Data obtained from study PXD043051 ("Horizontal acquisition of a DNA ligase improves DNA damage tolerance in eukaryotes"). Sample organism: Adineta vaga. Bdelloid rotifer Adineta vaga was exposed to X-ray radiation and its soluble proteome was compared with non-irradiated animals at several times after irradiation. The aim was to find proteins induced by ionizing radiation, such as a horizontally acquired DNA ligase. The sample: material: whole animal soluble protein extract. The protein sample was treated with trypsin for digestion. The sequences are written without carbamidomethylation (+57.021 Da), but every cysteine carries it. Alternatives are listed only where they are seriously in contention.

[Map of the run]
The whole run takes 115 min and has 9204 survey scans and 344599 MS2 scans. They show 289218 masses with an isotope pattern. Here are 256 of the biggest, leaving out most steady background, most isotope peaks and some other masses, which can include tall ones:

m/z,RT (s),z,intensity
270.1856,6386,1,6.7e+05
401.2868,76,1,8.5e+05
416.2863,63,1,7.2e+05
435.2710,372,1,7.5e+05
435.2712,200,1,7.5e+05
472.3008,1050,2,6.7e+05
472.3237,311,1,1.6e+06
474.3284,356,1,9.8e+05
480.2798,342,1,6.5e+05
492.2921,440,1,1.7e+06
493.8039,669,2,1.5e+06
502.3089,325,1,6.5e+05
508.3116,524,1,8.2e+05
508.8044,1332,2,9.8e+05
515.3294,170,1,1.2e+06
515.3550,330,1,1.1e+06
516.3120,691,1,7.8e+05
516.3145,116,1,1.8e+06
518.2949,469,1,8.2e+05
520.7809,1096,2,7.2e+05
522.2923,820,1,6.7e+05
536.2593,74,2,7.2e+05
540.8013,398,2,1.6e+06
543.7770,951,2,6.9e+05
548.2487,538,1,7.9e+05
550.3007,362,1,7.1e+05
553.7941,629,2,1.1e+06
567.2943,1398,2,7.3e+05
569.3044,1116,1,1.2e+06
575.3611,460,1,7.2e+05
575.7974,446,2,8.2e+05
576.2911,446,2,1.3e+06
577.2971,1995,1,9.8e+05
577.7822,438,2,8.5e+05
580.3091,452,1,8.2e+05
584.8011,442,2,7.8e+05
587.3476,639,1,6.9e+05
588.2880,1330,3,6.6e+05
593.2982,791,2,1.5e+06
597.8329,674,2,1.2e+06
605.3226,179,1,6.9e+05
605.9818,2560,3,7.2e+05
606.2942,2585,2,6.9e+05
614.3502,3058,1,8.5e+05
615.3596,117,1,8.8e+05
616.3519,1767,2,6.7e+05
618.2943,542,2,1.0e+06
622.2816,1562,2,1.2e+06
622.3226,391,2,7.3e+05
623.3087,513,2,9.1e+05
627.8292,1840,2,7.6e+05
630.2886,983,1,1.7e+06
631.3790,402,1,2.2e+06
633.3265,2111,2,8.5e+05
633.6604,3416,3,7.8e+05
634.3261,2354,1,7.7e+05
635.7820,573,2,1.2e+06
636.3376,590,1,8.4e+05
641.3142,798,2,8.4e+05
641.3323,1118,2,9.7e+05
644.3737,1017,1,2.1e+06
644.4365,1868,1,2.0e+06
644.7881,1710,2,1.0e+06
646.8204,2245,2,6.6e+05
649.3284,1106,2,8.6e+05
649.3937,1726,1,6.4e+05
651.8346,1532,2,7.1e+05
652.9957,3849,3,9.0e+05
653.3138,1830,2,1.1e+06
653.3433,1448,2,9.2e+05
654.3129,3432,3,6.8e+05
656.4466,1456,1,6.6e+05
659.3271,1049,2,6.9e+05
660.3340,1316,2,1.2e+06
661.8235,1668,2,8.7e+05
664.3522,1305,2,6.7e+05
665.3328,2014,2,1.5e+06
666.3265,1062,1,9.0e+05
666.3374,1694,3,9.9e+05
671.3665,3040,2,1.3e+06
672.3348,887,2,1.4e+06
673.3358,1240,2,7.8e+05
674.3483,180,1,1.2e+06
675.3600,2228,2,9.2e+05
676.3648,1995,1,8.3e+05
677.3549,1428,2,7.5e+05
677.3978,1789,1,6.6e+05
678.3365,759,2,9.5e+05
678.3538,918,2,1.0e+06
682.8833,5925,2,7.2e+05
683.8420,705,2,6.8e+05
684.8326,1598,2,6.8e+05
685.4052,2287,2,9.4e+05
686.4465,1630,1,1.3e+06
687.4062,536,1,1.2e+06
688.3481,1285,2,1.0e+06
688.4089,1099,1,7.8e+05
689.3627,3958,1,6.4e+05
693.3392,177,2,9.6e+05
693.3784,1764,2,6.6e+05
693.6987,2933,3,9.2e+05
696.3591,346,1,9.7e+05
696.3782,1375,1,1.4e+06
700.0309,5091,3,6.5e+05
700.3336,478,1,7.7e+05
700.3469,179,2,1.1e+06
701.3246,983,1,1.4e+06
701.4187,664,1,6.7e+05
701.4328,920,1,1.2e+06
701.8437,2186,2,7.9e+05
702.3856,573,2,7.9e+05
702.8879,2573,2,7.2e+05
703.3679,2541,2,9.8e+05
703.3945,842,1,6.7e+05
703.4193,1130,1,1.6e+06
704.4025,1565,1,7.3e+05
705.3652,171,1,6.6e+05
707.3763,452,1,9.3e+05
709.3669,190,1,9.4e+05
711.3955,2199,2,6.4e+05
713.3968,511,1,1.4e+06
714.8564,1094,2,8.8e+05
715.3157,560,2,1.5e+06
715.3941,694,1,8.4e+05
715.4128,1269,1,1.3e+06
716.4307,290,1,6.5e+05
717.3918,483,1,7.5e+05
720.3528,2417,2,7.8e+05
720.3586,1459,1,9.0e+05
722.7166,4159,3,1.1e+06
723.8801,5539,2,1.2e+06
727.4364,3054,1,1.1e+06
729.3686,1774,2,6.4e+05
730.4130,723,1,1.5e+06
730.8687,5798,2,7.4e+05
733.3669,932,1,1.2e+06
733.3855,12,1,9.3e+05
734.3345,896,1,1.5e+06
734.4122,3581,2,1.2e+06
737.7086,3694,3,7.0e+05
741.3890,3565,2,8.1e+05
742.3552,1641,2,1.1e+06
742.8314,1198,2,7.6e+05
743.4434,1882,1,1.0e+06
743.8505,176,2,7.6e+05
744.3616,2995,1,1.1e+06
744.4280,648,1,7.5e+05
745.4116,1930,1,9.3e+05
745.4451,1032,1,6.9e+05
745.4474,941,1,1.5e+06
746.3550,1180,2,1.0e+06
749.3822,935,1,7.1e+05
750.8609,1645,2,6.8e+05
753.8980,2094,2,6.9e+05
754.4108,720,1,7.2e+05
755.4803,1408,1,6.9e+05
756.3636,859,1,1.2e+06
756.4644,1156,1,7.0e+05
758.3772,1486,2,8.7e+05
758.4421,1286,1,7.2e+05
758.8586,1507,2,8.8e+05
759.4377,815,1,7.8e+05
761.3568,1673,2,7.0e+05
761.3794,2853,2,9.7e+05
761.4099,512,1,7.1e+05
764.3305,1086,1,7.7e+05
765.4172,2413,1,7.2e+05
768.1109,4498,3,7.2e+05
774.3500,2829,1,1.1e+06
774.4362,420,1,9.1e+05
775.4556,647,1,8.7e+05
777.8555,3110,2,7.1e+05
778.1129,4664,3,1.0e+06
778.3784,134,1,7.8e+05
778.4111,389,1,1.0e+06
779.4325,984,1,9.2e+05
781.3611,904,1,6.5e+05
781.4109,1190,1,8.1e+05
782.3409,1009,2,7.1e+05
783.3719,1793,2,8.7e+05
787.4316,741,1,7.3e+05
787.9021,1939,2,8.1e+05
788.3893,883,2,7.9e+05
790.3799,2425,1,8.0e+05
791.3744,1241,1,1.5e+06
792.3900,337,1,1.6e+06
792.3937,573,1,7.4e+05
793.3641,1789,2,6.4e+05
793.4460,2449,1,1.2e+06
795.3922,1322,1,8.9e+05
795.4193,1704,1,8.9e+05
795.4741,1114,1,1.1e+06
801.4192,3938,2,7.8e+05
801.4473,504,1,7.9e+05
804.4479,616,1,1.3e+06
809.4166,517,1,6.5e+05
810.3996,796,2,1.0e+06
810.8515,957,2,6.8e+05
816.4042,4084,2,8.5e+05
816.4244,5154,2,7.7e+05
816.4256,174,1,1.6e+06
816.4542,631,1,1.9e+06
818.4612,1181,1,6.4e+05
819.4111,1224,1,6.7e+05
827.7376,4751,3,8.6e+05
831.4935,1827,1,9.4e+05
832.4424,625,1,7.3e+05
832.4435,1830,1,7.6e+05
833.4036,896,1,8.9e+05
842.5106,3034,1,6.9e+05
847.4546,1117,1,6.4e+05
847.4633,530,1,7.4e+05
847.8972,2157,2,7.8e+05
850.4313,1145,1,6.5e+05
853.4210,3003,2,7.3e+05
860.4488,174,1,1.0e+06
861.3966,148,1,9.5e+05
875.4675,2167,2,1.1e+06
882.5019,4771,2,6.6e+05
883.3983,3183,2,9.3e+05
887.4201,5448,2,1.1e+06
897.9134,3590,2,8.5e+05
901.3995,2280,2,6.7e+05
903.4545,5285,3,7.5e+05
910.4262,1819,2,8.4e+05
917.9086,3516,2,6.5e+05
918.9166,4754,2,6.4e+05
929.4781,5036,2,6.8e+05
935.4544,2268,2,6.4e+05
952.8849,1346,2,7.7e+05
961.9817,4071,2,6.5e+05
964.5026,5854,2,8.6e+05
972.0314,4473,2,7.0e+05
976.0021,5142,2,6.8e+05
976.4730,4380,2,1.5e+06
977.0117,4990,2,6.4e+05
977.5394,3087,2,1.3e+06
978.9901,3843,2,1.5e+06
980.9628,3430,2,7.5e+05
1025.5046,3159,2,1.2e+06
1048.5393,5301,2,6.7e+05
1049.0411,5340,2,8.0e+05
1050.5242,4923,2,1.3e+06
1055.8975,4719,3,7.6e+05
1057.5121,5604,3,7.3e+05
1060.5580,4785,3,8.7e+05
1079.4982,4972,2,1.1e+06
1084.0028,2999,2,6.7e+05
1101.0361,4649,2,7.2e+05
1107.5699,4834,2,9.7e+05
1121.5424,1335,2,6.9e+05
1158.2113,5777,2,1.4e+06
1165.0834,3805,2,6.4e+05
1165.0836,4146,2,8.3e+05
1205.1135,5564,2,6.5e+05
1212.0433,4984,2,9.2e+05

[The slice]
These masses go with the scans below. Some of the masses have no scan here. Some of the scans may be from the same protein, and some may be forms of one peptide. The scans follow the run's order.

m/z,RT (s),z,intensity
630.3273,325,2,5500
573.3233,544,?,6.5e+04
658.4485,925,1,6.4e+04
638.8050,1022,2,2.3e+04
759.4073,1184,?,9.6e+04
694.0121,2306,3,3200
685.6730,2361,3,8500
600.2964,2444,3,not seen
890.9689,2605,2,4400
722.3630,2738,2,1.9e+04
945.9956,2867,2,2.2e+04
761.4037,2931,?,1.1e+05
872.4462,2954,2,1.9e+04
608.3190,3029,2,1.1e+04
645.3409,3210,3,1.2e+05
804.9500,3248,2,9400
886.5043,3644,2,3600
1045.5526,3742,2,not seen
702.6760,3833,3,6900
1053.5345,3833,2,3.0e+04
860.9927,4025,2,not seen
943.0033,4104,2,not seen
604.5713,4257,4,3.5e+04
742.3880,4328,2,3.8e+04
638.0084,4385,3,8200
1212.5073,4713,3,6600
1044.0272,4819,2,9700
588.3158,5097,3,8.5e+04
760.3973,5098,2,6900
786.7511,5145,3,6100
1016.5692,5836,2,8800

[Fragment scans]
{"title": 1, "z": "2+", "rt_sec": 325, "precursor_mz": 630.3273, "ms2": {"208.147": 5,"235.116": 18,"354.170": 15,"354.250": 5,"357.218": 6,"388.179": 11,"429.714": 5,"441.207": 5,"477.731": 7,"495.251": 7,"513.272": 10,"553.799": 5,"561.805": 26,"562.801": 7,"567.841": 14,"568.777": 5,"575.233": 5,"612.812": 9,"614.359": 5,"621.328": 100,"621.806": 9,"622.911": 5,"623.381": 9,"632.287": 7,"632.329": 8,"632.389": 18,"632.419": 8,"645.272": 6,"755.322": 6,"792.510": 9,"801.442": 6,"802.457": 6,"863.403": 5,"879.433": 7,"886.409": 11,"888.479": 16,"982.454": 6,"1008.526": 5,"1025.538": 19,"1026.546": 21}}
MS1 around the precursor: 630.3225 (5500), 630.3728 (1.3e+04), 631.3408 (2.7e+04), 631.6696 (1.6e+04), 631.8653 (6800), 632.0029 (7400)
Candidate sequences:
#1 HPHSGEQLNLK (very likely)
From: GAR domain-containing protein (JYZ213_LOCUS36177, A0A815J190, Adineta steineri)
Ions assigned: 801.442 is y7, 888.479 is y8 +S, 1025.538 is y9 +H, 513.272 is y9++, 561.805 is y10++ +P, 235.116 is b2 +HP, 645.272 is b6, 886.409 is b8 +QL, 357.218 is y3-NH3, 1008.526 is y9-NH3, 354.170 is b3-H2O, 441.207 is b4-H2O, 755.322 is b7-H2O, 982.454 is b9-H2O, 621.328 is parent-H2O++, 621.806 is parent-NH3++, 1026.546 is y9 isotope

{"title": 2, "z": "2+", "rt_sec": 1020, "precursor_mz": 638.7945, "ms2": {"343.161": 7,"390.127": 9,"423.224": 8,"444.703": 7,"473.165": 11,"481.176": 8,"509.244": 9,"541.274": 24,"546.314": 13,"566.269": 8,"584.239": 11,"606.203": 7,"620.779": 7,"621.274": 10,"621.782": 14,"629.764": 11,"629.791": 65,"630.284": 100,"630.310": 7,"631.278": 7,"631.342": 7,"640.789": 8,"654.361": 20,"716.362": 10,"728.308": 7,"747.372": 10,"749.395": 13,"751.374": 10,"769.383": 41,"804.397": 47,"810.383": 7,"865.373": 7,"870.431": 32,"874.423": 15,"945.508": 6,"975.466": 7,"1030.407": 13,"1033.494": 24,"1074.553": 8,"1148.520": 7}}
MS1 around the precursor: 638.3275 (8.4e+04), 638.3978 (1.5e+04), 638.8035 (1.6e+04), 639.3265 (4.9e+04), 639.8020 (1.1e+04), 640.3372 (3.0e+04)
Candidate sequences:
#1 QDYTDIEQHK (near certain)
From: GAR domain-containing protein (JYZ213_LOCUS36177, A0A815J190, Adineta steineri)
Ions assigned: 541.274 is y4, 654.361 is y5 +I, 769.383 is y6 +D, 870.431 is y7 +T, 1033.494 is y8 +Y, 1148.520 is y9 +D, 751.374 is y6-H2O, 390.127 is b3-NH3, 606.203 is b5-NH3, 629.791 is parent-H2O++, 630.284 is parent-NH3++

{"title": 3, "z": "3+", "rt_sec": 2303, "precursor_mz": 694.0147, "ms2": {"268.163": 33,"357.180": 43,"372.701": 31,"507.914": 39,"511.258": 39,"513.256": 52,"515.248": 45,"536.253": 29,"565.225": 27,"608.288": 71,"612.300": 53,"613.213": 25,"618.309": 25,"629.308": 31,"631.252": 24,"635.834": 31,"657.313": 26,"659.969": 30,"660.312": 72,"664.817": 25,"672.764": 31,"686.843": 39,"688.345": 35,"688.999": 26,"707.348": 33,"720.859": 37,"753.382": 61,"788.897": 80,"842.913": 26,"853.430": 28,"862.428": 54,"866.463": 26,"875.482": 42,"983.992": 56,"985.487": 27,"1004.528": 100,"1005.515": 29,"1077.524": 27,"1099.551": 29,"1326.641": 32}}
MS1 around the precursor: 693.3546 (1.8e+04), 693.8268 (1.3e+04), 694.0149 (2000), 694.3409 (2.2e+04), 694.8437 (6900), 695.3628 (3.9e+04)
Candidate sequences:
#1 LNEFHLEHAHLIDNYSK (very likely)
From: a variant or close relative of GAR domain-containing protein (JYZ213_LOCUS36177, A0A815J190, Adineta steineri)
Ions assigned: 511.258 is y4, 1326.641 is y11, 788.897 is y13++ +HL, 862.428 is y14++ +F, 618.309 is y15+++ +E, 983.992 is y16++ +N, 357.180 is b3 +LNE, 853.430 is y14-H2O++, 688.345 is parent-NH3+++

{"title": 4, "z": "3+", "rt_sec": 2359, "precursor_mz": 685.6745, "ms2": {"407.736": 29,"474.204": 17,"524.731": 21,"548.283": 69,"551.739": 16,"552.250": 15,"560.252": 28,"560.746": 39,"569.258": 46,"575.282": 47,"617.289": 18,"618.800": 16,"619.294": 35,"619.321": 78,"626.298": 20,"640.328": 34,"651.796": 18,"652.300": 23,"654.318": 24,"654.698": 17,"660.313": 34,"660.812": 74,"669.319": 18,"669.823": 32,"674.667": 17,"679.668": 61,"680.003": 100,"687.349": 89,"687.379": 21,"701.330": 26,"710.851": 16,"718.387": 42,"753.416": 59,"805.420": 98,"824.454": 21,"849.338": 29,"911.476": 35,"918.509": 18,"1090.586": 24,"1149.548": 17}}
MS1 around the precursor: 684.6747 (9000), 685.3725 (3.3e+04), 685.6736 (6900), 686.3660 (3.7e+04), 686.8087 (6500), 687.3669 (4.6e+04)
Candidate sequences:
#1 QENYHGHVTALSVAPEFR (very likely)
From: N-alpha-acetyltransferase 20 (EDS130_LOCUS3739, A0A813RBF9, Adineta ricciae)
Ions assigned: 548.283 is y4, 619.321 is y5 +A, 718.387 is y6 +V, 805.420 is y7 +S, 918.509 is y8 +L, 1090.586 is y10 +TA, 569.258 is b10++, 669.319 is b12++ +LS, 849.338 is b7-NH3, 474.204 is b8-H2O++, 524.731 is b9-H2O++, 560.252 is b10-H2O++, 560.746 is b10-NH3++, 617.289 is b11-NH3++, 660.313 is b12-H2O++, 660.812 is b12-NH3++, 679.668 is parent-H2O+++, 680.003 is parent-NH3+++

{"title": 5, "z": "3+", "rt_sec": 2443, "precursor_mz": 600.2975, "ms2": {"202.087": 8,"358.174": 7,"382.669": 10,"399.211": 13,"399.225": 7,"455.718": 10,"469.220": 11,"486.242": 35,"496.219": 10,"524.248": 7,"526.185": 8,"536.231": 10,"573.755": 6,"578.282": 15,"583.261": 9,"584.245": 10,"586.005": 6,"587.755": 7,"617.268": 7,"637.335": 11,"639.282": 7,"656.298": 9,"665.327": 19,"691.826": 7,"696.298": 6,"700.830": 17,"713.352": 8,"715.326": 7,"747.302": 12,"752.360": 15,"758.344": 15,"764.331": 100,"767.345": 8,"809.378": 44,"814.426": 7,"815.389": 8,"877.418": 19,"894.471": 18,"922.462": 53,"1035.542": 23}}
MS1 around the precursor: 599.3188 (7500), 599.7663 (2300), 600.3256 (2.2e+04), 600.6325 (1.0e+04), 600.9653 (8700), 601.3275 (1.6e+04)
Candidate sequences:
#1 GLIDHESGLIYDSHSR (near certain)
From: GAR domain-containing protein (JYZ213_LOCUS36177, A0A815J190, Adineta steineri)
Ions assigned: 399.211 is y3 +HSR, 486.242 is y4 +S, 764.331 is y6 +YD, 382.669 is y6++, 877.418 is y7 +I, 758.344 is y13++, 399.225 is b4, 665.327 is b6 +HE, 752.360 is b7 +S, 809.378 is b8 +G, 922.462 is b9 +L, 1035.542 is b10 +I, 700.830 is b13++ +YDS, 469.220 is y4-NH3, 583.261 is y5-H2O, 584.245 is y5-NH3, 747.302 is y6-NH3, 691.826 is b13-H2O++, 894.471 is a9

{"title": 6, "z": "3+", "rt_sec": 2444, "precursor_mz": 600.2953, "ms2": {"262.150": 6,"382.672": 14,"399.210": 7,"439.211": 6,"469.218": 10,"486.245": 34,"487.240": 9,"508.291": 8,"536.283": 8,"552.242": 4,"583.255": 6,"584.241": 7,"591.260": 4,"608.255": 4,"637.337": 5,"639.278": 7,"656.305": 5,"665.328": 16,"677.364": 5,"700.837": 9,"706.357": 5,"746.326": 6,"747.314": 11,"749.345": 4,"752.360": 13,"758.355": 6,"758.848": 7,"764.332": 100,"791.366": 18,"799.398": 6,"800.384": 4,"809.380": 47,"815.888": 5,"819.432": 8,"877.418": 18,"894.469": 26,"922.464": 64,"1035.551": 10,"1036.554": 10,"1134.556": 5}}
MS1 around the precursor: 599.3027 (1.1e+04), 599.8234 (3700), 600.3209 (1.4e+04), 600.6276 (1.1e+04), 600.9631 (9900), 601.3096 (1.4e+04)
The same precursor as scan 5 and at about the same time. Shared peaks include that scan's b10, b13++, y3, y4, y6, y6++, y7 and y13++.
Candidate sequences:
#1 GLIDHESGLIYDSHSR (near certain)
From: GAR domain-containing protein (JYZ213_LOCUS36177, A0A815J190, Adineta steineri)
Ions assigned: 262.150 is y2 +SR, 399.210 is y3 +H, 486.245 is y4 +S, 764.332 is y6 +YD, 382.672 is y6++, 877.418 is y7 +I, 439.211 is y7++, 1134.556 is y10 +SGL, 758.355 is y13++ +DHE, 536.283 is b5, 665.328 is b6 +E, 752.360 is b7 +S, 809.380 is b8 +G, 922.464 is b9 +L, 1035.551 is b10 +I, 700.837 is b13++ +YDS, 469.218 is y4-NH3, 583.255 is y5-H2O, 584.241 is y5-NH3, 746.326 is y6-H2O, 747.314 is y6-NH3, 487.240 is y8-NH3++, 749.345 is y13-H2O++, 791.366 is b8-H2O, 508.291 is a5, 894.469 is a9, 1036.554 is b10 isotope

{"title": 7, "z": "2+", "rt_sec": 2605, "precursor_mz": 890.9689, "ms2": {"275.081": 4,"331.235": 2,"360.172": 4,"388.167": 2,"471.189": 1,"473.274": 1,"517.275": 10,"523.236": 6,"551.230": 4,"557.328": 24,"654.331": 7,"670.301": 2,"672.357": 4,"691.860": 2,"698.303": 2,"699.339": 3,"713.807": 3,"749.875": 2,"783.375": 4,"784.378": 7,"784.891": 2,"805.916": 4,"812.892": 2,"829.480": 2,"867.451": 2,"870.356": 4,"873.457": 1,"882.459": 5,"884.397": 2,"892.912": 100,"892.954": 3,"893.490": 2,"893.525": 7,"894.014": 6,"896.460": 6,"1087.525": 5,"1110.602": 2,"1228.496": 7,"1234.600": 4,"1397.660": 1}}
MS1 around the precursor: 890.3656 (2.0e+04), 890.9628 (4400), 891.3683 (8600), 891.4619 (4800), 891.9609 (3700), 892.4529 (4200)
Candidate sequences:
#1 GLIDGQSTIIEHPTSGR (very likely)
From: a variant or close relative of GAR domain-containing protein (JYZ213_LOCUS36177, A0A815J190, Adineta steineri)
Ions assigned: 517.275 is y5, 654.331 is y6 +H, 783.375 is y7 +E, 896.460 is y8 +I, 1110.602 is y10 +TI, 691.860 is y13++ +GQS, 805.916 is y15++ +ID, 867.451 is b9-H2O, 672.357 is b13-H2O++, 882.459 is parent-NH3++

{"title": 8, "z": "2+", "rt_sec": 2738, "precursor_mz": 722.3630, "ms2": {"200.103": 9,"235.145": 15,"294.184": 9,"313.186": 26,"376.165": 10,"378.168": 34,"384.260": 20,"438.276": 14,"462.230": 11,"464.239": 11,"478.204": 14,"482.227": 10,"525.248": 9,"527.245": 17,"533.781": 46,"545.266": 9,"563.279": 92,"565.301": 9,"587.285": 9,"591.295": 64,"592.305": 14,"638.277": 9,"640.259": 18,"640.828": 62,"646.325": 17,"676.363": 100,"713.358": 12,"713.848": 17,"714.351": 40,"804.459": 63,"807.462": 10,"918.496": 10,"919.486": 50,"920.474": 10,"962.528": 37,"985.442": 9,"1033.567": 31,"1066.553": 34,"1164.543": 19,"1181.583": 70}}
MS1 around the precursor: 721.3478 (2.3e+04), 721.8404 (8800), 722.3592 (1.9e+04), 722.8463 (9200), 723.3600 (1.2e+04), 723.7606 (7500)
Candidate sequences: unknown

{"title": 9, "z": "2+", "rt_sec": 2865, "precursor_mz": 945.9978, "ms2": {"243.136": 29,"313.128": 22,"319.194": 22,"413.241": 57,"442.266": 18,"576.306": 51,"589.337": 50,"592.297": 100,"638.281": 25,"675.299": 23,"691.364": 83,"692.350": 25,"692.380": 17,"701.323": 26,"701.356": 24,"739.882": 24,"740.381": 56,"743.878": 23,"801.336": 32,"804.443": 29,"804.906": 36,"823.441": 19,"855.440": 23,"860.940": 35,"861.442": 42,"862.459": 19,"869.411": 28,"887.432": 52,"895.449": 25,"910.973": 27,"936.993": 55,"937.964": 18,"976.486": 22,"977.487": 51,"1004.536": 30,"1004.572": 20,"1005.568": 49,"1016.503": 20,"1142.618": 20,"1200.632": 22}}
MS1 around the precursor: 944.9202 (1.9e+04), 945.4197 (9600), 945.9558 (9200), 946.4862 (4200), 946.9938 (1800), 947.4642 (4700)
Candidate sequences:
#1 AVLQ[Deamidated]YSSHSLLVGESATK (very likely)
From: N(4)-(beta-N-acetylglucosaminyl)-L-asparaginase (IZO911_LOCUS42165, A0A815PE36, Adineta steineri)
Ions assigned: 319.194 is y3 +ATK, 592.297 is y6 +GES, 691.364 is y7 +V, 804.443 is y8 +L, 1004.572 is y10 +SL, 739.882 is y14++, 860.940 is y16++ +LQ[Deamidated], 413.241 is b4, 576.306 is b5 +Y, 887.432 is b8 +SSH, 1200.632 is b11 +SLL, 869.411 is b8-H2O, 936.993 is parent-H2O++, 243.136 is LQ[Deamidated] internal, 861.442 is y16++ isotope

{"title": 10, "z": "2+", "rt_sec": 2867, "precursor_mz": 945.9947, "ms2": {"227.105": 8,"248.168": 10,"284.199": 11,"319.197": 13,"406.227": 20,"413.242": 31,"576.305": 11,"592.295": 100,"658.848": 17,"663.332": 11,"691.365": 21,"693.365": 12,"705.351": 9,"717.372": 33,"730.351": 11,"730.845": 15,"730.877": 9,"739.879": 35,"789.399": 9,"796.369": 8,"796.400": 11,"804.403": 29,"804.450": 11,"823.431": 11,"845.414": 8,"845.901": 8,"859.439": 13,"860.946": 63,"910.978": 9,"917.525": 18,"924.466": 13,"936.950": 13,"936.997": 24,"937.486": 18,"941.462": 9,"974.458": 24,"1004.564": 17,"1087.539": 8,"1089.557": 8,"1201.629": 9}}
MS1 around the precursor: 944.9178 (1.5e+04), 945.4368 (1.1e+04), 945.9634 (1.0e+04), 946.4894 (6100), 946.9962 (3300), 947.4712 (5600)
Same precursor as scan 9 and at about the same time. Recurring here: that scan's b5, y3, y6, y7, y8, y10, y14++ and y16++.
Candidate sequences:
#1 AVLQ[Deamidated]YSSHSLLVGESATK (near certain)
From: N(4)-(beta-N-acetylglucosaminyl)-L-asparaginase (IZO911_LOCUS42165, A0A815PE36, Adineta steineri)
Ions assigned: 319.197 is y3 +ATK, 406.227 is y4 +S, 592.295 is y6 +GE, 691.365 is y7 +V, 804.450 is y8 +L, 917.525 is y9 +L, 1004.564 is y10 +S, 739.879 is y14++, 804.403 is y15++ +Q[Deamidated], 860.946 is y16++ +L, 284.199 is b3 +AVL, 413.242 is b4 +Q[Deamidated], 576.305 is b5 +Y, 663.332 is b6 +S, 974.458 is b9 +SHS, 1087.539 is b10 +L, 730.877 is y14-H2O++, 936.997 is parent-H2O++, 937.486 is parent-NH3++

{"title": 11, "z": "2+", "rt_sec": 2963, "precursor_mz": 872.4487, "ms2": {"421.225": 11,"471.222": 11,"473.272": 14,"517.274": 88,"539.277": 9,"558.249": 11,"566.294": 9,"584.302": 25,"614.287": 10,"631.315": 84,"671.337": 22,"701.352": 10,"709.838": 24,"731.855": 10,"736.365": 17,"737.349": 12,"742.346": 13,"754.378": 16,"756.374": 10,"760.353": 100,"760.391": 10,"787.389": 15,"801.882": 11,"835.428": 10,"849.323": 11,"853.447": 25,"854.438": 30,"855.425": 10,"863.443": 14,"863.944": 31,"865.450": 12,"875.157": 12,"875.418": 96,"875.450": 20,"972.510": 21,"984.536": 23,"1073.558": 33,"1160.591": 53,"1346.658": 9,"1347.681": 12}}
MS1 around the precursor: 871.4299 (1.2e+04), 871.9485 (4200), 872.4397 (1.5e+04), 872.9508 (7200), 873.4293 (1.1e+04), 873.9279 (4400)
Candidate sequences:
#1 GLIDGQSTVIENPSTGR (very likely)
From: GAR domain-containing protein (JYZ213_LOCUS36177, A0A815J190, Adineta steineri)
Ions assigned: 517.274 is y5, 631.315 is y6 +N, 760.353 is y7 +E, 972.510 is y9 +VI, 1073.558 is y10 +T, 1160.591 is y11 +S, 787.389 is y15++, 584.302 is b6, 671.337 is b7 +S, 984.536 is b10 +TVI, 614.287 is y6-NH3, 742.346 is y7-H2O, 855.425 is y8-H2O, 835.428 is y16-NH3++, 566.294 is b6-H2O, 754.378 is b8-H2O, 853.447 is b9-H2O, 863.443 is parent-H2O++

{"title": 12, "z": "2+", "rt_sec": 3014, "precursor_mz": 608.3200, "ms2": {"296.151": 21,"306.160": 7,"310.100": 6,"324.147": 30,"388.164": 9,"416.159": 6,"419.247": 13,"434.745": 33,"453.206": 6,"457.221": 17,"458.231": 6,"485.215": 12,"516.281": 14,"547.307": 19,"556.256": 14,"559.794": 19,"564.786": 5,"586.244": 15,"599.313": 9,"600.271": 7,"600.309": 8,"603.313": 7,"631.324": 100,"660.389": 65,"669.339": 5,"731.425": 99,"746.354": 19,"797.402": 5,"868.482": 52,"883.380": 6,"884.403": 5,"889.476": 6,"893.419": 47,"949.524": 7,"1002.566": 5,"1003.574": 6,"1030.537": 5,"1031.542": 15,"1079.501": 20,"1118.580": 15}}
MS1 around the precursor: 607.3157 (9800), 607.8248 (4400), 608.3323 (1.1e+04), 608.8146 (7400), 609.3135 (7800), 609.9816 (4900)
Candidate sequences:
#1 PSYHAIQLMR (near certain)
From: N(4)-(beta-N-acetylglucosaminyl)-L-asparaginase (IZO911_LOCUS42165, A0A815PE36, Adineta steineri)
Ions assigned: 306.160 is y2 +MR, 419.247 is y3 +L, 547.307 is y4 +Q, 660.389 is y5 +I, 731.425 is y6 +A, 868.482 is y7 +H, 434.745 is y7++, 1031.542 is y8 +Y, 516.281 is y8++, 1118.580 is y9 +S, 559.794 is y9++, 485.215 is b4, 556.256 is b5 +A, 669.339 is b6 +I, 797.402 is b7 +Q, 457.221 is a4, 599.313 is parent-H2O++, 388.164 is SYH internal

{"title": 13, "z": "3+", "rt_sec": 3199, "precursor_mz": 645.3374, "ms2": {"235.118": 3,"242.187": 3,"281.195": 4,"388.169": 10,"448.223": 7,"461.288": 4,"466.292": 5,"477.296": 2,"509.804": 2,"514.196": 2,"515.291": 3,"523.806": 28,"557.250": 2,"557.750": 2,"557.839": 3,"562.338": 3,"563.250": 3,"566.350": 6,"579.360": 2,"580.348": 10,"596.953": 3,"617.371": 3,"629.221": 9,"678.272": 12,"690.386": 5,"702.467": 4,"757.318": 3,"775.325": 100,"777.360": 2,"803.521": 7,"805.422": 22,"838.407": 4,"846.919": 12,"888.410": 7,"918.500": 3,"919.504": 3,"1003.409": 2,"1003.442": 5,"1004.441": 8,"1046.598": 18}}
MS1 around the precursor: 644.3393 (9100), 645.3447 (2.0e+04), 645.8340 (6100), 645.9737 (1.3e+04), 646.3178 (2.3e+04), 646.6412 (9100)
Candidate sequences:
#1 LKPHLLSQEIPDDWDK (toss-up)
Ions assigned: 448.223 is y3 +WDK, 563.250 is y4 +D, 678.272 is y5 +D, 775.325 is y6 +P, 388.169 is y6++, 888.410 is y7 +I, 846.919 is y14++, 242.187 is b2 +LK, 702.467 is b6, 1046.598 is b9 +SQE, 523.806 is b9++, 580.348 is b10++ +I, 757.318 is y6-H2O, 838.407 is y14-NH3++, 515.291 is b9-NH3++, 235.118 is PH internal, 461.288 is PHLL internal, 514.196 is PDDW internal, 629.221 is PDDWD internal

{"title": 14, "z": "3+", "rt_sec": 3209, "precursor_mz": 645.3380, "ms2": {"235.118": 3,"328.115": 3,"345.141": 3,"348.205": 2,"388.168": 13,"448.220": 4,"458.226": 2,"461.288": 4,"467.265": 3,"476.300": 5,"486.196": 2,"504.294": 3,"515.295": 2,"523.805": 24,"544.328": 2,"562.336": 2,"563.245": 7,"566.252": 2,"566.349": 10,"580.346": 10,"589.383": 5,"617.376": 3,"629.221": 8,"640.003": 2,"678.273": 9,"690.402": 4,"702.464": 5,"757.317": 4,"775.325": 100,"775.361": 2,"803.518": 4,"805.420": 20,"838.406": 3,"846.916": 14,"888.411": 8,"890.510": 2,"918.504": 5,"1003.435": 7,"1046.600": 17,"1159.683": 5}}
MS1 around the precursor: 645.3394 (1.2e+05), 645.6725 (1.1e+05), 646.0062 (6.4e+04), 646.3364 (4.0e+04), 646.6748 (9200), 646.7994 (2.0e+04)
Candidate sequences:
#1 LKPHLLSQEIPDDWDK (likely)
Ions assigned: 448.220 is y3 +WDK, 563.245 is y4 +D, 678.273 is y5 +D, 775.325 is y6 +P, 388.168 is y6++, 888.411 is y7 +I, 846.916 is y14++, 476.300 is b4, 589.383 is b5 +L, 702.464 is b6 +L, 1046.600 is b9 +SQE, 523.805 is b9++, 1159.683 is b10 +I, 580.346 is b10++, 757.317 is y6-H2O, 838.406 is y14-NH3++, 515.295 is b9-NH3++, 235.118 is PH internal, 328.115 is PDD internal, 345.141 is SQE internal, 348.205 is PHL internal, 458.226 is LSQE internal, 461.288 is PHLL internal, 629.221 is PDDWD internal

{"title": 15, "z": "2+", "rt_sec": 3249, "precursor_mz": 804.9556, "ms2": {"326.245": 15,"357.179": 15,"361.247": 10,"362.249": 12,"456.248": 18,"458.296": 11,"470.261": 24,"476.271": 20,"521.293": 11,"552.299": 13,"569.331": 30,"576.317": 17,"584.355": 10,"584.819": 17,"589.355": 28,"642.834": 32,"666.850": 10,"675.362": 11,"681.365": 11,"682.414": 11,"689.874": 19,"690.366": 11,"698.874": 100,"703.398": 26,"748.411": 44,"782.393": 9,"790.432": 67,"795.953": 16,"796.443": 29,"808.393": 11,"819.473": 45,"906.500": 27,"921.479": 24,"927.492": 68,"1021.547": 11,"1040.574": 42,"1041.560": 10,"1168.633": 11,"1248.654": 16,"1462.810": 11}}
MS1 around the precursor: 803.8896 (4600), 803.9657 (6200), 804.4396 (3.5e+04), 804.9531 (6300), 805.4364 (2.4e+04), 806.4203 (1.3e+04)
Candidate sequences:
#1 IALE[Methyl]QLHSNVETLK (very likely)
From: GAR domain-containing protein (JYZ213_LOCUS36177, A0A815J190, Adineta steineri)
Ions assigned: 361.247 is y3 +TLK, 589.355 is y5 +VE, 703.398 is y6 +N, 790.432 is y7 +S, 927.492 is y8 +H, 1040.574 is y9 +L, 1168.633 is y10 +Q, 584.819 is y10++, 748.411 is y13++ +ALE[Methyl], 569.331 is b5, 682.414 is b6 +L, 819.473 is b7 +H, 906.500 is b8 +S, 1248.654 is b11 +NVE, 675.362 is b12++ +T, 552.299 is b5-NH3, 666.850 is b12-NH3++, 795.953 is parent-H2O++, 796.443 is parent-NH3++, 456.248 is ALE[Methyl]Q internal

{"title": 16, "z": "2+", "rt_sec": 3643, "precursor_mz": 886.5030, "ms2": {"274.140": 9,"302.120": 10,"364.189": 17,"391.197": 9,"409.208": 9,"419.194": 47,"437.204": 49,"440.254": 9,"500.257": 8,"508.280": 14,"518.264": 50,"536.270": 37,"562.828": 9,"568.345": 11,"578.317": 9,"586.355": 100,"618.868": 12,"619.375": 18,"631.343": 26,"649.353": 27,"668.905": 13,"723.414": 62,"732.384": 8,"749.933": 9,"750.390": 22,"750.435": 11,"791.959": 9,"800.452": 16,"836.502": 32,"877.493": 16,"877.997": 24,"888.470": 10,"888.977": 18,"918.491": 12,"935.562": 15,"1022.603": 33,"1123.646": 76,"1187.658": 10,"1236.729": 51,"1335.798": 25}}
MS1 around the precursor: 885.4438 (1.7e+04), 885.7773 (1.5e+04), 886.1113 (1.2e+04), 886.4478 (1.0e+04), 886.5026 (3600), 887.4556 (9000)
Candidate sequences:
#1 TATYVITSVIHPLTQK (near certain)
From: GAR domain-containing protein (JYZ213_LOCUS36177, A0A815J190, Adineta steineri)
Ions assigned: 586.355 is y5, 723.414 is y6 +H, 836.502 is y7 +I, 935.562 is y8 +V, 1022.603 is y9 +S, 1123.646 is y10 +T, 1236.729 is y11 +I, 618.868 is y11++, 1335.798 is y12 +V, 749.933 is y13++ +Y, 800.452 is y14++ +T, 274.140 is b3 +TAT, 437.204 is b4 +Y, 536.270 is b5 +V, 649.353 is b6 +I, 568.345 is y5-H2O, 419.194 is b4-H2O, 518.264 is b5-H2O, 631.343 is b6-H2O, 732.384 is b7-H2O, 918.491 is b9-H2O, 409.208 is a4, 508.280 is a5, 877.493 is parent-H2O++, 364.189 is TYV internal, 619.375 is y11++ isotope, 750.435 is y13++ isotope, 877.997 is parent-H2O++ isotope

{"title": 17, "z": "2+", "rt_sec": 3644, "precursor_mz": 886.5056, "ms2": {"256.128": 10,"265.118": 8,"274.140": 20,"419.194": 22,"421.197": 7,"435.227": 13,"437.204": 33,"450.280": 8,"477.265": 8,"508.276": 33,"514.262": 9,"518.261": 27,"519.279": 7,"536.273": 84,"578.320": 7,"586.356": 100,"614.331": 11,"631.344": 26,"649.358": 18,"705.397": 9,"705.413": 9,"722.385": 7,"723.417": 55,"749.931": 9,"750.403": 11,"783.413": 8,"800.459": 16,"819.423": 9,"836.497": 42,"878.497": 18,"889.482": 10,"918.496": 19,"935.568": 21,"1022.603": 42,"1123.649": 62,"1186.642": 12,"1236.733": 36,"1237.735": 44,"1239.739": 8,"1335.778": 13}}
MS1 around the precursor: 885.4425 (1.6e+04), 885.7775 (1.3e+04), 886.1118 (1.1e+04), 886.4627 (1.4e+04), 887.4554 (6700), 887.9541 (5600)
Same precursor as scan 16 and at about the same time. Recurring here: scan 16's y6, y7, y8, y9, y10, y11, y13++ and y14++.
Candidate sequences:
#1 TATYVITSVIHPLTQK (near certain)
From: GAR domain-containing protein (JYZ213_LOCUS36177, A0A815J190, Adineta steineri)
Ions assigned: 586.356 is y5, 723.417 is y6 +H, 836.497 is y7 +I, 935.568 is y8 +V, 1022.603 is y9 +S, 1123.649 is y10 +T, 1236.733 is y11 +I, 749.931 is y13++ +YV, 800.459 is y14++ +T, 274.140 is b3 +TAT, 437.204 is b4 +Y, 536.273 is b5 +V, 649.358 is b6 +I, 750.403 is b7 +T, 1186.642 is b11, 705.397 is y6-H2O, 256.128 is b3-H2O, 419.194 is b4-H2O, 518.261 is b5-H2O, 631.344 is b6-H2O, 819.423 is b8-H2O, 918.496 is b9-H2O, 508.276 is a5, 265.118 is TY internal, 435.227 is ATYV internal, 1237.735 is y11 isotope

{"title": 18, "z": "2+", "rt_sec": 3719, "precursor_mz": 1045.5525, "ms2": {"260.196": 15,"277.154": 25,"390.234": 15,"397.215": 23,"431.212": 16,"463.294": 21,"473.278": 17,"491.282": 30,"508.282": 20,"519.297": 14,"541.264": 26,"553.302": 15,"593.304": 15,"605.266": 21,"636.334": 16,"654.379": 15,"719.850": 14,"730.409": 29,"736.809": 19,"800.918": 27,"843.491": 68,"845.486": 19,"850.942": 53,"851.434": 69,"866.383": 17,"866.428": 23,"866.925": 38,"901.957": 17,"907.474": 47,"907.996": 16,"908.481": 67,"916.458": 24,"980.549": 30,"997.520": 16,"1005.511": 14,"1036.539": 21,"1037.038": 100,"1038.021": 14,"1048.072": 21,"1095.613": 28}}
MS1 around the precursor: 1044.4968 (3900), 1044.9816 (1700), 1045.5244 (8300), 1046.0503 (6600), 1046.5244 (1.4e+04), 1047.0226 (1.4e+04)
Candidate sequences:
#1 YLITYNEVNHLNEQVLK (near certain)
From: a variant or close relative of GAR domain-containing protein (JYZ213_LOCUS36177, A0A815J190, Adineta steineri)
Ions assigned: 260.196 is y2 +LK, 730.409 is y6, 843.491 is y7 +L, 980.549 is y8 +H, 850.942 is y14++, 907.474 is y15++ +I, 277.154 is b2 +YL, 390.234 is b3 +I, 491.282 is b4 +T, 866.428 is b14++, 473.278 is b4-H2O, 636.334 is b5-H2O, 463.294 is a4, 1036.539 is parent-H2O++, 1037.038 is parent-NH3++, 866.925 is b14++ isotope

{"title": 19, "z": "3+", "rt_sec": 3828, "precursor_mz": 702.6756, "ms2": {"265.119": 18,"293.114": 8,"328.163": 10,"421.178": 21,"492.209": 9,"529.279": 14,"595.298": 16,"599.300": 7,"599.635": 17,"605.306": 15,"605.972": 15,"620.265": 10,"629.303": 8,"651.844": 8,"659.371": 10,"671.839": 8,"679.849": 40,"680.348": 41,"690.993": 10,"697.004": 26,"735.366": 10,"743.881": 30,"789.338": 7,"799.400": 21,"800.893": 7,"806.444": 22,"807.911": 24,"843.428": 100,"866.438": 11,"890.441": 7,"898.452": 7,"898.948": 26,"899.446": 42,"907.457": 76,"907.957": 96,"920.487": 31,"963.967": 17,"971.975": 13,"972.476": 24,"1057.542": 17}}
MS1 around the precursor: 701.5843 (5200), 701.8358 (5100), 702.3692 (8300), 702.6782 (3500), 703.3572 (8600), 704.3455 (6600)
Candidate sequences: unknown

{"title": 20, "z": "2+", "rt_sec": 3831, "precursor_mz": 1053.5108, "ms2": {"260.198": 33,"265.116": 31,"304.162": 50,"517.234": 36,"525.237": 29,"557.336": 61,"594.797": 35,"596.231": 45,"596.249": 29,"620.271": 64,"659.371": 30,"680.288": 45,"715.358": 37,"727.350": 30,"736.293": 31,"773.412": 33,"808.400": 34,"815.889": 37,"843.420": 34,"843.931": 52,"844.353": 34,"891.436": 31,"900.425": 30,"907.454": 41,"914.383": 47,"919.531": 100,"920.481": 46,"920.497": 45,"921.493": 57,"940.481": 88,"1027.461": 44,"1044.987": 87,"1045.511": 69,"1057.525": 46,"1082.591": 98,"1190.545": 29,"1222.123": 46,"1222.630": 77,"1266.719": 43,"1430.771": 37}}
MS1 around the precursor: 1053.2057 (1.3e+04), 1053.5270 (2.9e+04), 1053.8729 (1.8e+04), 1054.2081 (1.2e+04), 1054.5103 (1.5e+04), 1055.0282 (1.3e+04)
Candidate sequences: unidentified

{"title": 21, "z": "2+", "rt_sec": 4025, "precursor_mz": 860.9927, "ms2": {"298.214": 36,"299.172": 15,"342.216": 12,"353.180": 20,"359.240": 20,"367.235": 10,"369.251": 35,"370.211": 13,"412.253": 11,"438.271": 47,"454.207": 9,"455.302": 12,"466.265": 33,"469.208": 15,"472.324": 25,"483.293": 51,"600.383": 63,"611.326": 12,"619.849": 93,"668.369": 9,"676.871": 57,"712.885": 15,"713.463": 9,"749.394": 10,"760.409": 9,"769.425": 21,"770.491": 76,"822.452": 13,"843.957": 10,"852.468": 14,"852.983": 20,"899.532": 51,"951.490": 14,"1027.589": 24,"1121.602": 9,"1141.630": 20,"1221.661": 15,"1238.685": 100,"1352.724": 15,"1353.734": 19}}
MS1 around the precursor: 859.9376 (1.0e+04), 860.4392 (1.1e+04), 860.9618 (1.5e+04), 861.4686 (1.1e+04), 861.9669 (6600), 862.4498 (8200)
Candidate sequences: none found

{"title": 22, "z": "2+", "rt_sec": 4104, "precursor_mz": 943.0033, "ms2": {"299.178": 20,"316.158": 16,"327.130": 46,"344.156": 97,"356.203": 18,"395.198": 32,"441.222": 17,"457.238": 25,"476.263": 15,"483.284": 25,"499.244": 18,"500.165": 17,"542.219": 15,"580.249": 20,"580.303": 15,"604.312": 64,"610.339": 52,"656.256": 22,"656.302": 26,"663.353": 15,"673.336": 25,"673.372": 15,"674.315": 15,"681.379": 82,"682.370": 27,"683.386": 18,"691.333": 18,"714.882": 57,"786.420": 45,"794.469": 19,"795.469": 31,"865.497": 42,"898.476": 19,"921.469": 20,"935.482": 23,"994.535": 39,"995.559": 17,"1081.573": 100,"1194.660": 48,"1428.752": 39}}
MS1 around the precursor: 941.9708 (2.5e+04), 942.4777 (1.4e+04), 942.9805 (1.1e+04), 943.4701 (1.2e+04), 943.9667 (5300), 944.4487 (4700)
Candidate sequences:
#1 TNQIFSISEAIAQGHIR (near certain)
From: GAR domain-containing protein (JYZ213_LOCUS36177, A0A815J190, Adineta steineri)
Ions assigned: 610.339 is y5, 681.379 is y6 +A, 794.469 is y7 +I, 865.497 is y8 +A, 994.535 is y9 +E, 1081.573 is y10 +S, 1194.660 is y11 +I, 1428.752 is y13 +FS, 714.882 is y13++, 344.156 is b3 +TNQ, 457.238 is b4 +I, 604.312 is b5 +F, 691.333 is b6 +S, 327.130 is b3-NH3, 673.336 is b6-H2O, 674.315 is b6-NH3, 786.420 is b7-H2O, 316.158 is a3

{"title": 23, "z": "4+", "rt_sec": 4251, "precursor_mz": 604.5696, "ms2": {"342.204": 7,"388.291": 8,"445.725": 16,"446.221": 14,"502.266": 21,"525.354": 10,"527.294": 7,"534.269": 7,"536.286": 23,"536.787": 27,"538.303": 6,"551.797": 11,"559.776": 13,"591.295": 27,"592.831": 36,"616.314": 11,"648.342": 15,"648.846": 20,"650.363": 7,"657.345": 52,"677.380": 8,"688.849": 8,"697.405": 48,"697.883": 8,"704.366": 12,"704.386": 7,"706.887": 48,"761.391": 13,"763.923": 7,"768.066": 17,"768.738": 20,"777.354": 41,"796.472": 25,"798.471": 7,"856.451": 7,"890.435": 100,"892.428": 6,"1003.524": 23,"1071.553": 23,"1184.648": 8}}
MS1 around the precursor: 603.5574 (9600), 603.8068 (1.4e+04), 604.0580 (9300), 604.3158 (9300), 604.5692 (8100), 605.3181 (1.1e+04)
Candidate sequences: no reliable match

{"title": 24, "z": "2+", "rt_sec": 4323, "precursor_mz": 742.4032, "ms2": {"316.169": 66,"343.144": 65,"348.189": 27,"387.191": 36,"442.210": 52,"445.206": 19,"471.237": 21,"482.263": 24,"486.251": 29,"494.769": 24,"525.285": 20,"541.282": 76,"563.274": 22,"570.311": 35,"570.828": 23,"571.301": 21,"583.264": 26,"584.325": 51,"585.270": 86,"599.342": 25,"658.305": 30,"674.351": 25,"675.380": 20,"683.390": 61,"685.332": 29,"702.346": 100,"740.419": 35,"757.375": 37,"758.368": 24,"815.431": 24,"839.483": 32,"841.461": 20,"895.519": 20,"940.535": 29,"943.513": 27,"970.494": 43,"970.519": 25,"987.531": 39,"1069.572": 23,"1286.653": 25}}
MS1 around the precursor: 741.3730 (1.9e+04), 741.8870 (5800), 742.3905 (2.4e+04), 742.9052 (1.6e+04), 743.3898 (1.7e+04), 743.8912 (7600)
Candidate sequences: no reliable match

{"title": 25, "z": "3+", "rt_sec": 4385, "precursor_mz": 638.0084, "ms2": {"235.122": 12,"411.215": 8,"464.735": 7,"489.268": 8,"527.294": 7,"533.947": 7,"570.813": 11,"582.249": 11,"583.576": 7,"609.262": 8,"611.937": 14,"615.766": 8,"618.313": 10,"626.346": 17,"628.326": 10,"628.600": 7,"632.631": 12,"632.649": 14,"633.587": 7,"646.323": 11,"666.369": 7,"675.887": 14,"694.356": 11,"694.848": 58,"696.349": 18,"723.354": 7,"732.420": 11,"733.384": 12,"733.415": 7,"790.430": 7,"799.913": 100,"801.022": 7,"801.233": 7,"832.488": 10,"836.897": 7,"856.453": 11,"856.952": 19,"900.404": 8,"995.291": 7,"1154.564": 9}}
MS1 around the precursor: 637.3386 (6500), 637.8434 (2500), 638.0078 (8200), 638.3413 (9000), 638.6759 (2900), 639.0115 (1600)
Candidate sequences:
#1 SLIPIPHPVRPEDLVDD (very likely)
From: N-alpha-acetyltransferase 20 (EDS130_LOCUS3739, A0A813RBF9, Adineta ricciae)
Ions assigned: 1154.564 is y10, 646.323 is y11++ +H, 694.848 is y12++ +P, 799.913 is y14++ +PI, 856.453 is y15++ +I, 832.488 is b15++, 694.356 is PVRPED internal, 856.952 is y15++ isotope

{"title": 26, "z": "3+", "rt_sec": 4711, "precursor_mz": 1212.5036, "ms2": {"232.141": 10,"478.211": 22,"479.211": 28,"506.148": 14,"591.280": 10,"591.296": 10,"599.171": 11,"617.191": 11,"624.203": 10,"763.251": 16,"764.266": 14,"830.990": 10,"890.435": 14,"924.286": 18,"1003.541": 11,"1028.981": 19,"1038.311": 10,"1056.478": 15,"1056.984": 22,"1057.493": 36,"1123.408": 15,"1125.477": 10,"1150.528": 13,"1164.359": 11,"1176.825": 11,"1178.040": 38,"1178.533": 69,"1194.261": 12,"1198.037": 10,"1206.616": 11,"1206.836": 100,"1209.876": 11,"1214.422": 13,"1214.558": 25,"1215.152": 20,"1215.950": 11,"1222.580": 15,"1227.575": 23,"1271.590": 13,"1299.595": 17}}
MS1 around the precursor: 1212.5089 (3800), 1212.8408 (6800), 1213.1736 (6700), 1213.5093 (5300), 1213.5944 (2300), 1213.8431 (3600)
Candidate sequences:
#1 TCEDEQCDGSVGWGNHPAEDGETTLDALIMDGR (very likely)
From: N(4)-(beta-N-acetylglucosaminyl)-L-asparaginase (IZO911_LOCUS42165, A0A815PE36, Adineta steineri)
Ions assigned: 232.141 is y2 +GR, 478.211 is y4 +MD, 591.296 is y5 +I, 890.435 is y8 +DAL, 1003.541 is y9 +L, 1056.478 is y20++, 1178.040 is y22++ +GW, 1227.575 is y23++ +V, 1299.595 is y25++ +GS, 1125.477 is y31+++, 506.148 is b4, 763.251 is b6 +EQ, 1038.311 is b8 +CD, 1215.950 is b22++, 617.191 is b5-H2O, 1164.359 is b10-H2O, 1206.836 is parent-NH3+++, 1056.984 is y20++ isotope, 1057.493 is y20++ 2nd isotope, 1178.533 is y22++ isotope

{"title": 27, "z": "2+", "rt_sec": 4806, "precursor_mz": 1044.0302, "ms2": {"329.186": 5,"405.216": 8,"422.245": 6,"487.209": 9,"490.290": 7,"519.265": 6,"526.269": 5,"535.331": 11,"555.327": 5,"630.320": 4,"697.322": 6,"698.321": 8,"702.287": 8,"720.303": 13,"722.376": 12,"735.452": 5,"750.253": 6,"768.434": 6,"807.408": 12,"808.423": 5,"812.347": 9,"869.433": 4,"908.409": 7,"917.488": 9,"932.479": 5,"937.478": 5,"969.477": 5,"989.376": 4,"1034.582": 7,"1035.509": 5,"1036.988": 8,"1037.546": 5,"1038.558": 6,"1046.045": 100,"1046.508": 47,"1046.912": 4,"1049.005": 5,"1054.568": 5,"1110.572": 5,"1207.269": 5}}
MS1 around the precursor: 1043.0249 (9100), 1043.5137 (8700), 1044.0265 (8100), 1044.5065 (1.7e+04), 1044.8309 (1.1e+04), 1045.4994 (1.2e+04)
Candidate sequences:
#1 KFEEYDLELITDTITEK (very likely)
From: a variant or close relative of GAR domain-containing protein (JYZ213_LOCUS36177, A0A815J190, Adineta steineri)
Ions assigned: 490.290 is y4, 807.408 is y7 +TDT, 405.216 is b3 +KFE, 697.322 is b5 +EY, 812.347 is b6 +D, 908.409 is b7-NH3, 1035.509 is parent-NH3++

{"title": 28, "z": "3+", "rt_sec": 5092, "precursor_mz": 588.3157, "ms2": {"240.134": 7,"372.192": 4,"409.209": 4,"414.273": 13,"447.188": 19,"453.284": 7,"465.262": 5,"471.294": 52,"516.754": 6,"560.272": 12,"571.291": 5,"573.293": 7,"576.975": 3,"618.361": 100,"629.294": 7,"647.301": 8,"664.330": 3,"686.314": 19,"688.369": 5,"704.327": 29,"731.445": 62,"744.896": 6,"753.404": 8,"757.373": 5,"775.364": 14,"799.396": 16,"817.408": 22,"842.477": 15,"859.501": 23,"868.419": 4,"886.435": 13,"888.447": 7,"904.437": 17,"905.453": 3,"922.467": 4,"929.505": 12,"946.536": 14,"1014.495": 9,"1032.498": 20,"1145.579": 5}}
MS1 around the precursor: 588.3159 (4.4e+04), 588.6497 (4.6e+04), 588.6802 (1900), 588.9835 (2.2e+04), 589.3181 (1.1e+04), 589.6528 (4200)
Candidate sequences:
#1 QFKTILNTTINLQND (toss-up)
From: GAR domain-containing protein (JYZ213_LOCUS36177, A0A815J190, Adineta steineri), if the peptide is right
Ions assigned: 817.408 is y7, 1032.498 is y9 +NT, 1145.579 is y10 +L, 618.361 is b5, 731.445 is b6 +L, 946.536 is b8 +NT, 799.396 is y7-H2O, 1014.495 is y9-H2O, 929.505 is b8-NH3, 465.262 is b8-NH3++

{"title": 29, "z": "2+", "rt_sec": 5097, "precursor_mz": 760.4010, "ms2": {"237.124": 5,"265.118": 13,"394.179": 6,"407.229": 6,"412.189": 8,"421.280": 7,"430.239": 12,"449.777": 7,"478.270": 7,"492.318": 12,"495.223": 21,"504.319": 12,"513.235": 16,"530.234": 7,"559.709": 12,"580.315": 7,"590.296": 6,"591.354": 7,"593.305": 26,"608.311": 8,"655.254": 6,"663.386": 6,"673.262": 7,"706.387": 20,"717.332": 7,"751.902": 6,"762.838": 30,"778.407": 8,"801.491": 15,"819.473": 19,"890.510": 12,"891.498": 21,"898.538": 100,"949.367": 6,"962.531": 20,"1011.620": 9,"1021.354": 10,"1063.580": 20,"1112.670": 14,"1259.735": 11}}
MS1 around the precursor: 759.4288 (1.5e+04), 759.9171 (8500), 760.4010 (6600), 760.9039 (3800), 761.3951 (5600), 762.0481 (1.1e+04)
Candidate sequences:
#1 VGGGWTALDEFLVR (very likely)
From: GAR domain-containing protein (JYZ213_LOCUS36177, A0A815J190, Adineta steineri)
Ions assigned: 663.386 is y5, 778.407 is y6 +D, 891.498 is y7 +L, 962.531 is y8 +A, 1063.580 is y9 +T

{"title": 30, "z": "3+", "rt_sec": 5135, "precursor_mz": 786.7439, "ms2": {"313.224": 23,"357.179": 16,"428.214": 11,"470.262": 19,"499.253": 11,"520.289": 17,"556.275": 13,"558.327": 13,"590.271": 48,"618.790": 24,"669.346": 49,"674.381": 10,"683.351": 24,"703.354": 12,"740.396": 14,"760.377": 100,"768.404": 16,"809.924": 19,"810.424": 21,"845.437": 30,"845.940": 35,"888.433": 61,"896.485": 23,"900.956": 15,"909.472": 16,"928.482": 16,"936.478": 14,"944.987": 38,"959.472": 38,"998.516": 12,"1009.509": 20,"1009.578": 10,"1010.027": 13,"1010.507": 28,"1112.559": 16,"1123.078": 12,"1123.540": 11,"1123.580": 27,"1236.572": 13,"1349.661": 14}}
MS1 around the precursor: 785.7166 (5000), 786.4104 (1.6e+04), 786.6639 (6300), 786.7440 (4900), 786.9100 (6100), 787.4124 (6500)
Candidate sequences:
#1 IGGLEAQAVGILNYAQGIYHDR (near certain)
From: GAR domain-containing protein (JYZ213_LOCUS36177, A0A815J190, Adineta steineri)
Ions assigned: 590.271 is y4, 703.354 is y5 +I, 760.377 is y6 +G, 888.433 is y7 +Q, 959.472 is y8 +A, 1236.572 is y10 +NY, 618.790 is y10++, 1349.661 is y11 +L, 809.924 is y14++ +VGI, 845.437 is y15++ +A, 909.472 is y16++ +Q, 944.987 is y17++ +A, 1009.509 is y18++ +E, 1123.078 is y21++ +GGL, 470.262 is b5, 740.396 is b8 +AQA, 896.485 is b10 +VG, 1009.578 is b11 +I, 900.956 is y16-NH3++, 936.478 is y17-NH3++, 357.179 is GGLE internal, 810.424 is y14++ isotope, 845.940 is y15++ isotope, 1123.580 is y21++ isotope

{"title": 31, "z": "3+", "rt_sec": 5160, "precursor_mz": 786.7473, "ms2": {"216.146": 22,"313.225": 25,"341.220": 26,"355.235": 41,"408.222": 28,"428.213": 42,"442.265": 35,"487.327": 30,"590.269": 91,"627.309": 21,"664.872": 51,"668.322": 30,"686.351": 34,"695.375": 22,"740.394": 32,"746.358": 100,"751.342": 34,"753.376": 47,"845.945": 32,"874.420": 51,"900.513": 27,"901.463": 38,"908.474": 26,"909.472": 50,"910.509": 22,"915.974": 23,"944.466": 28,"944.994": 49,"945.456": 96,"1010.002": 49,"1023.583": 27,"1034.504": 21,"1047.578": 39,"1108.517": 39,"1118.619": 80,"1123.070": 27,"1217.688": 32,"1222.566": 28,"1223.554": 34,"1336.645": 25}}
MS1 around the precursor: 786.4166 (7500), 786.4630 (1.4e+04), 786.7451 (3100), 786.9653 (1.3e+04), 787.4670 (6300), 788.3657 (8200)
Candidate sequences:
#1 IGGLEAQAIGILNYAQGVYHDR (near certain)
From: a variant or close relative of GAR domain-containing protein (JYZ213_LOCUS36177, A0A815J190, Adineta steineri)
Ions assigned: 590.269 is y4, 746.358 is y6 +GV, 874.420 is y7 +Q, 945.456 is y8 +A, 1108.517 is y9 +Y, 1222.566 is y10 +N, 668.322 is y11++ +L, 753.376 is y13++ +GI, 909.472 is y16++ +QAI, 944.994 is y17++ +A, 1123.070 is y21++, 341.220 is b4, 740.394 is b8, 910.509 is b10 +IG, 1023.583 is b11 +I, 313.225 is a4
Another precursor seems to contribute: IIQVAFNGLENILK (2+), giving 355.235 is b3, 487.327 is y4, 900.513 is y8, 1047.578 is y9, 1118.619 is y10, 1217.688 is y11

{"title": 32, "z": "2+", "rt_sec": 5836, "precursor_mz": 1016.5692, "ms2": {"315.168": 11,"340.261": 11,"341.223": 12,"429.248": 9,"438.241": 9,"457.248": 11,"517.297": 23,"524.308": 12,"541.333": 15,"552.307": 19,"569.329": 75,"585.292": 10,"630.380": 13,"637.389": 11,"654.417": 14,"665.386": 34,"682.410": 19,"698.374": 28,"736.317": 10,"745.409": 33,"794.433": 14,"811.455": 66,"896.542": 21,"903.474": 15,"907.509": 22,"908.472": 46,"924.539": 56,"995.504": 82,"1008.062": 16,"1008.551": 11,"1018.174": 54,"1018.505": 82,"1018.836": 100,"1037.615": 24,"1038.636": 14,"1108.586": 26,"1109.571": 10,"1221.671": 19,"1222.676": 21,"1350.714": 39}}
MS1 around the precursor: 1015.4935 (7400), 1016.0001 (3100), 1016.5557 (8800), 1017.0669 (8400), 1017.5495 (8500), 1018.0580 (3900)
Candidate sequences:
#1 ILLNDIELLSYDIEQLK (likely)
#2 ILLNDIELISYDIEQLK (long shot)
The sequence fits with Ile and with Leu.
From: GAR domain-containing protein (JYZ213_LOCUS36177, A0A815J190, Adineta steineri)
Ions assigned (top candidate): 517.297 is y4, 630.380 is y5 +I, 745.409 is y6 +D, 908.472 is y7 +Y, 995.504 is y8 +S, 1108.586 is y9 +L, 1221.671 is y10 +L, 1350.714 is y11 +E, 903.474 is y15++, 340.261 is b3 +ILL, 569.329 is b5 +ND, 682.410 is b6 +I, 811.455 is b7 +E, 924.539 is b8 +L, 1037.615 is b9 +L, 552.307 is b5-NH3, 665.386 is b6-NH3, 794.433 is b7-NH3, 907.509 is b8-NH3, 541.333 is a5, 654.417 is a6, 896.542 is a8, 1222.676 is y10 isotope

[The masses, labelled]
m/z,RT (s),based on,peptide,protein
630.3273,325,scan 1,HPHSGEQLNLK,GAR domain-containing protein (A0A815J190)
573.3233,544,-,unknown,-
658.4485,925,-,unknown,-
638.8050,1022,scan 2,QDYTDIEQHK,GAR domain-containing protein (A0A815J190)
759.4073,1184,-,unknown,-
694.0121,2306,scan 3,LNEFHLEHAHLIDNYSK,a variant or close relative of GAR domain-containing protein (A0A815J190)
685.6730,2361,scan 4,QENYHGHVTALSVAPEFR,N-alpha-acetyltransferase 20 (A0A813RBF9)
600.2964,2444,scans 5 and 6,GLIDHESGLIYDSHSR,GAR domain-containing protein (A0A815J190)
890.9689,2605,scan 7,GLIDGQSTIIEHPTSGR,a variant or close relative of GAR domain-containing protein (A0A815J190)
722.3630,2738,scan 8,unknown,-
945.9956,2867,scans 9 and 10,AVLQ[Deamidated]YSSHSLLVGESATK,N(4)-(beta-N-acetylglucosaminyl)-L-asparaginase (A0A815PE36)
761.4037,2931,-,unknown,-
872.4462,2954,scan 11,GLIDGQSTVIENPSTGR,GAR domain-containing protein (A0A815J190)
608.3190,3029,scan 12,PSYHAIQLMR,N(4)-(beta-N-acetylglucosaminyl)-L-asparaginase (A0A815PE36)
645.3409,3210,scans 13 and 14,LKPHLLSQEIPDDWDK (uncertain),-
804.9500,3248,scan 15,IALE[Methyl]QLHSNVETLK,GAR domain-containing protein (A0A815J190)
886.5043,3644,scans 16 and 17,TATYVITSVIHPLTQK,GAR domain-containing protein (A0A815J190)
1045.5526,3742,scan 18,YLITYNEVNHLNEQVLK,a variant or close relative of GAR domain-containing protein (A0A815J190)
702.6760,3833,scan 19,unknown,-
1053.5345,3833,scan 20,unknown,-
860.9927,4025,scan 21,unknown,-
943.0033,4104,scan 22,TNQIFSISEAIAQGHIR,GAR domain-containing protein (A0A815J190)
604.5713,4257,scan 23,unknown,-
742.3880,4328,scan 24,unknown,-
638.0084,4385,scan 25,SLIPIPHPVRPEDLVDD,N-alpha-acetyltransferase 20 (A0A813RBF9)
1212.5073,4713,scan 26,TCEDEQCDGSVGWGNHPAEDGETTLDALIMDGR,N(4)-(beta-N-acetylglucosaminyl)-L-asparaginase (A0A815PE36)
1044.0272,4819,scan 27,KFEEYDLELITDTITEK,a variant or close relative of GAR domain-containing protein (A0A815J190)
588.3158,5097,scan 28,QFKTILNTTINLQND (uncertain),"GAR domain-containing protein (A0A815J190), if the peptide is right"
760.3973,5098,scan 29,VGGGWTALDEFLVR,GAR domain-containing protein (A0A815J190)
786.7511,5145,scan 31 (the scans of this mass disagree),IGGLEAQAIGILNYAQGVYHDR,a variant or close relative of GAR domain-containing protein (A0A815J190)
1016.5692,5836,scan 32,ILLNDIELLSYDIEQLK (I or L uncertain),GAR domain-containing protein (A0A815J190)

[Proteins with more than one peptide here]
- Scans 1, 2, 3, 5, 6, 7, 11, 15, 16, 17, 18, 22, 27, 29, 30, 31 and 32: 15 peptides of GAR domain-containing protein (JYZ213_LOCUS36177, A0A815J190, Adineta steineri) or of its close relatives. Scan 28 may belong here too.
- Scans 4 and 25: 2 peptides of N-alpha-acetyltransferase 20 (EDS130_LOCUS3739, A0A813RBF9, Adineta ricciae). These scans cover residues 65-82 and 159-175 of its 175 residues.
- Scans 9, 10, 12 and 26: 3 peptides of N(4)-(beta-N-acetylglucosaminyl)-L-asparaginase (IZO911_LOCUS42165, A0A815PE36, Adineta steineri). These scans cover residues 49-81, 103-120 and 253-262 of its 330 residues.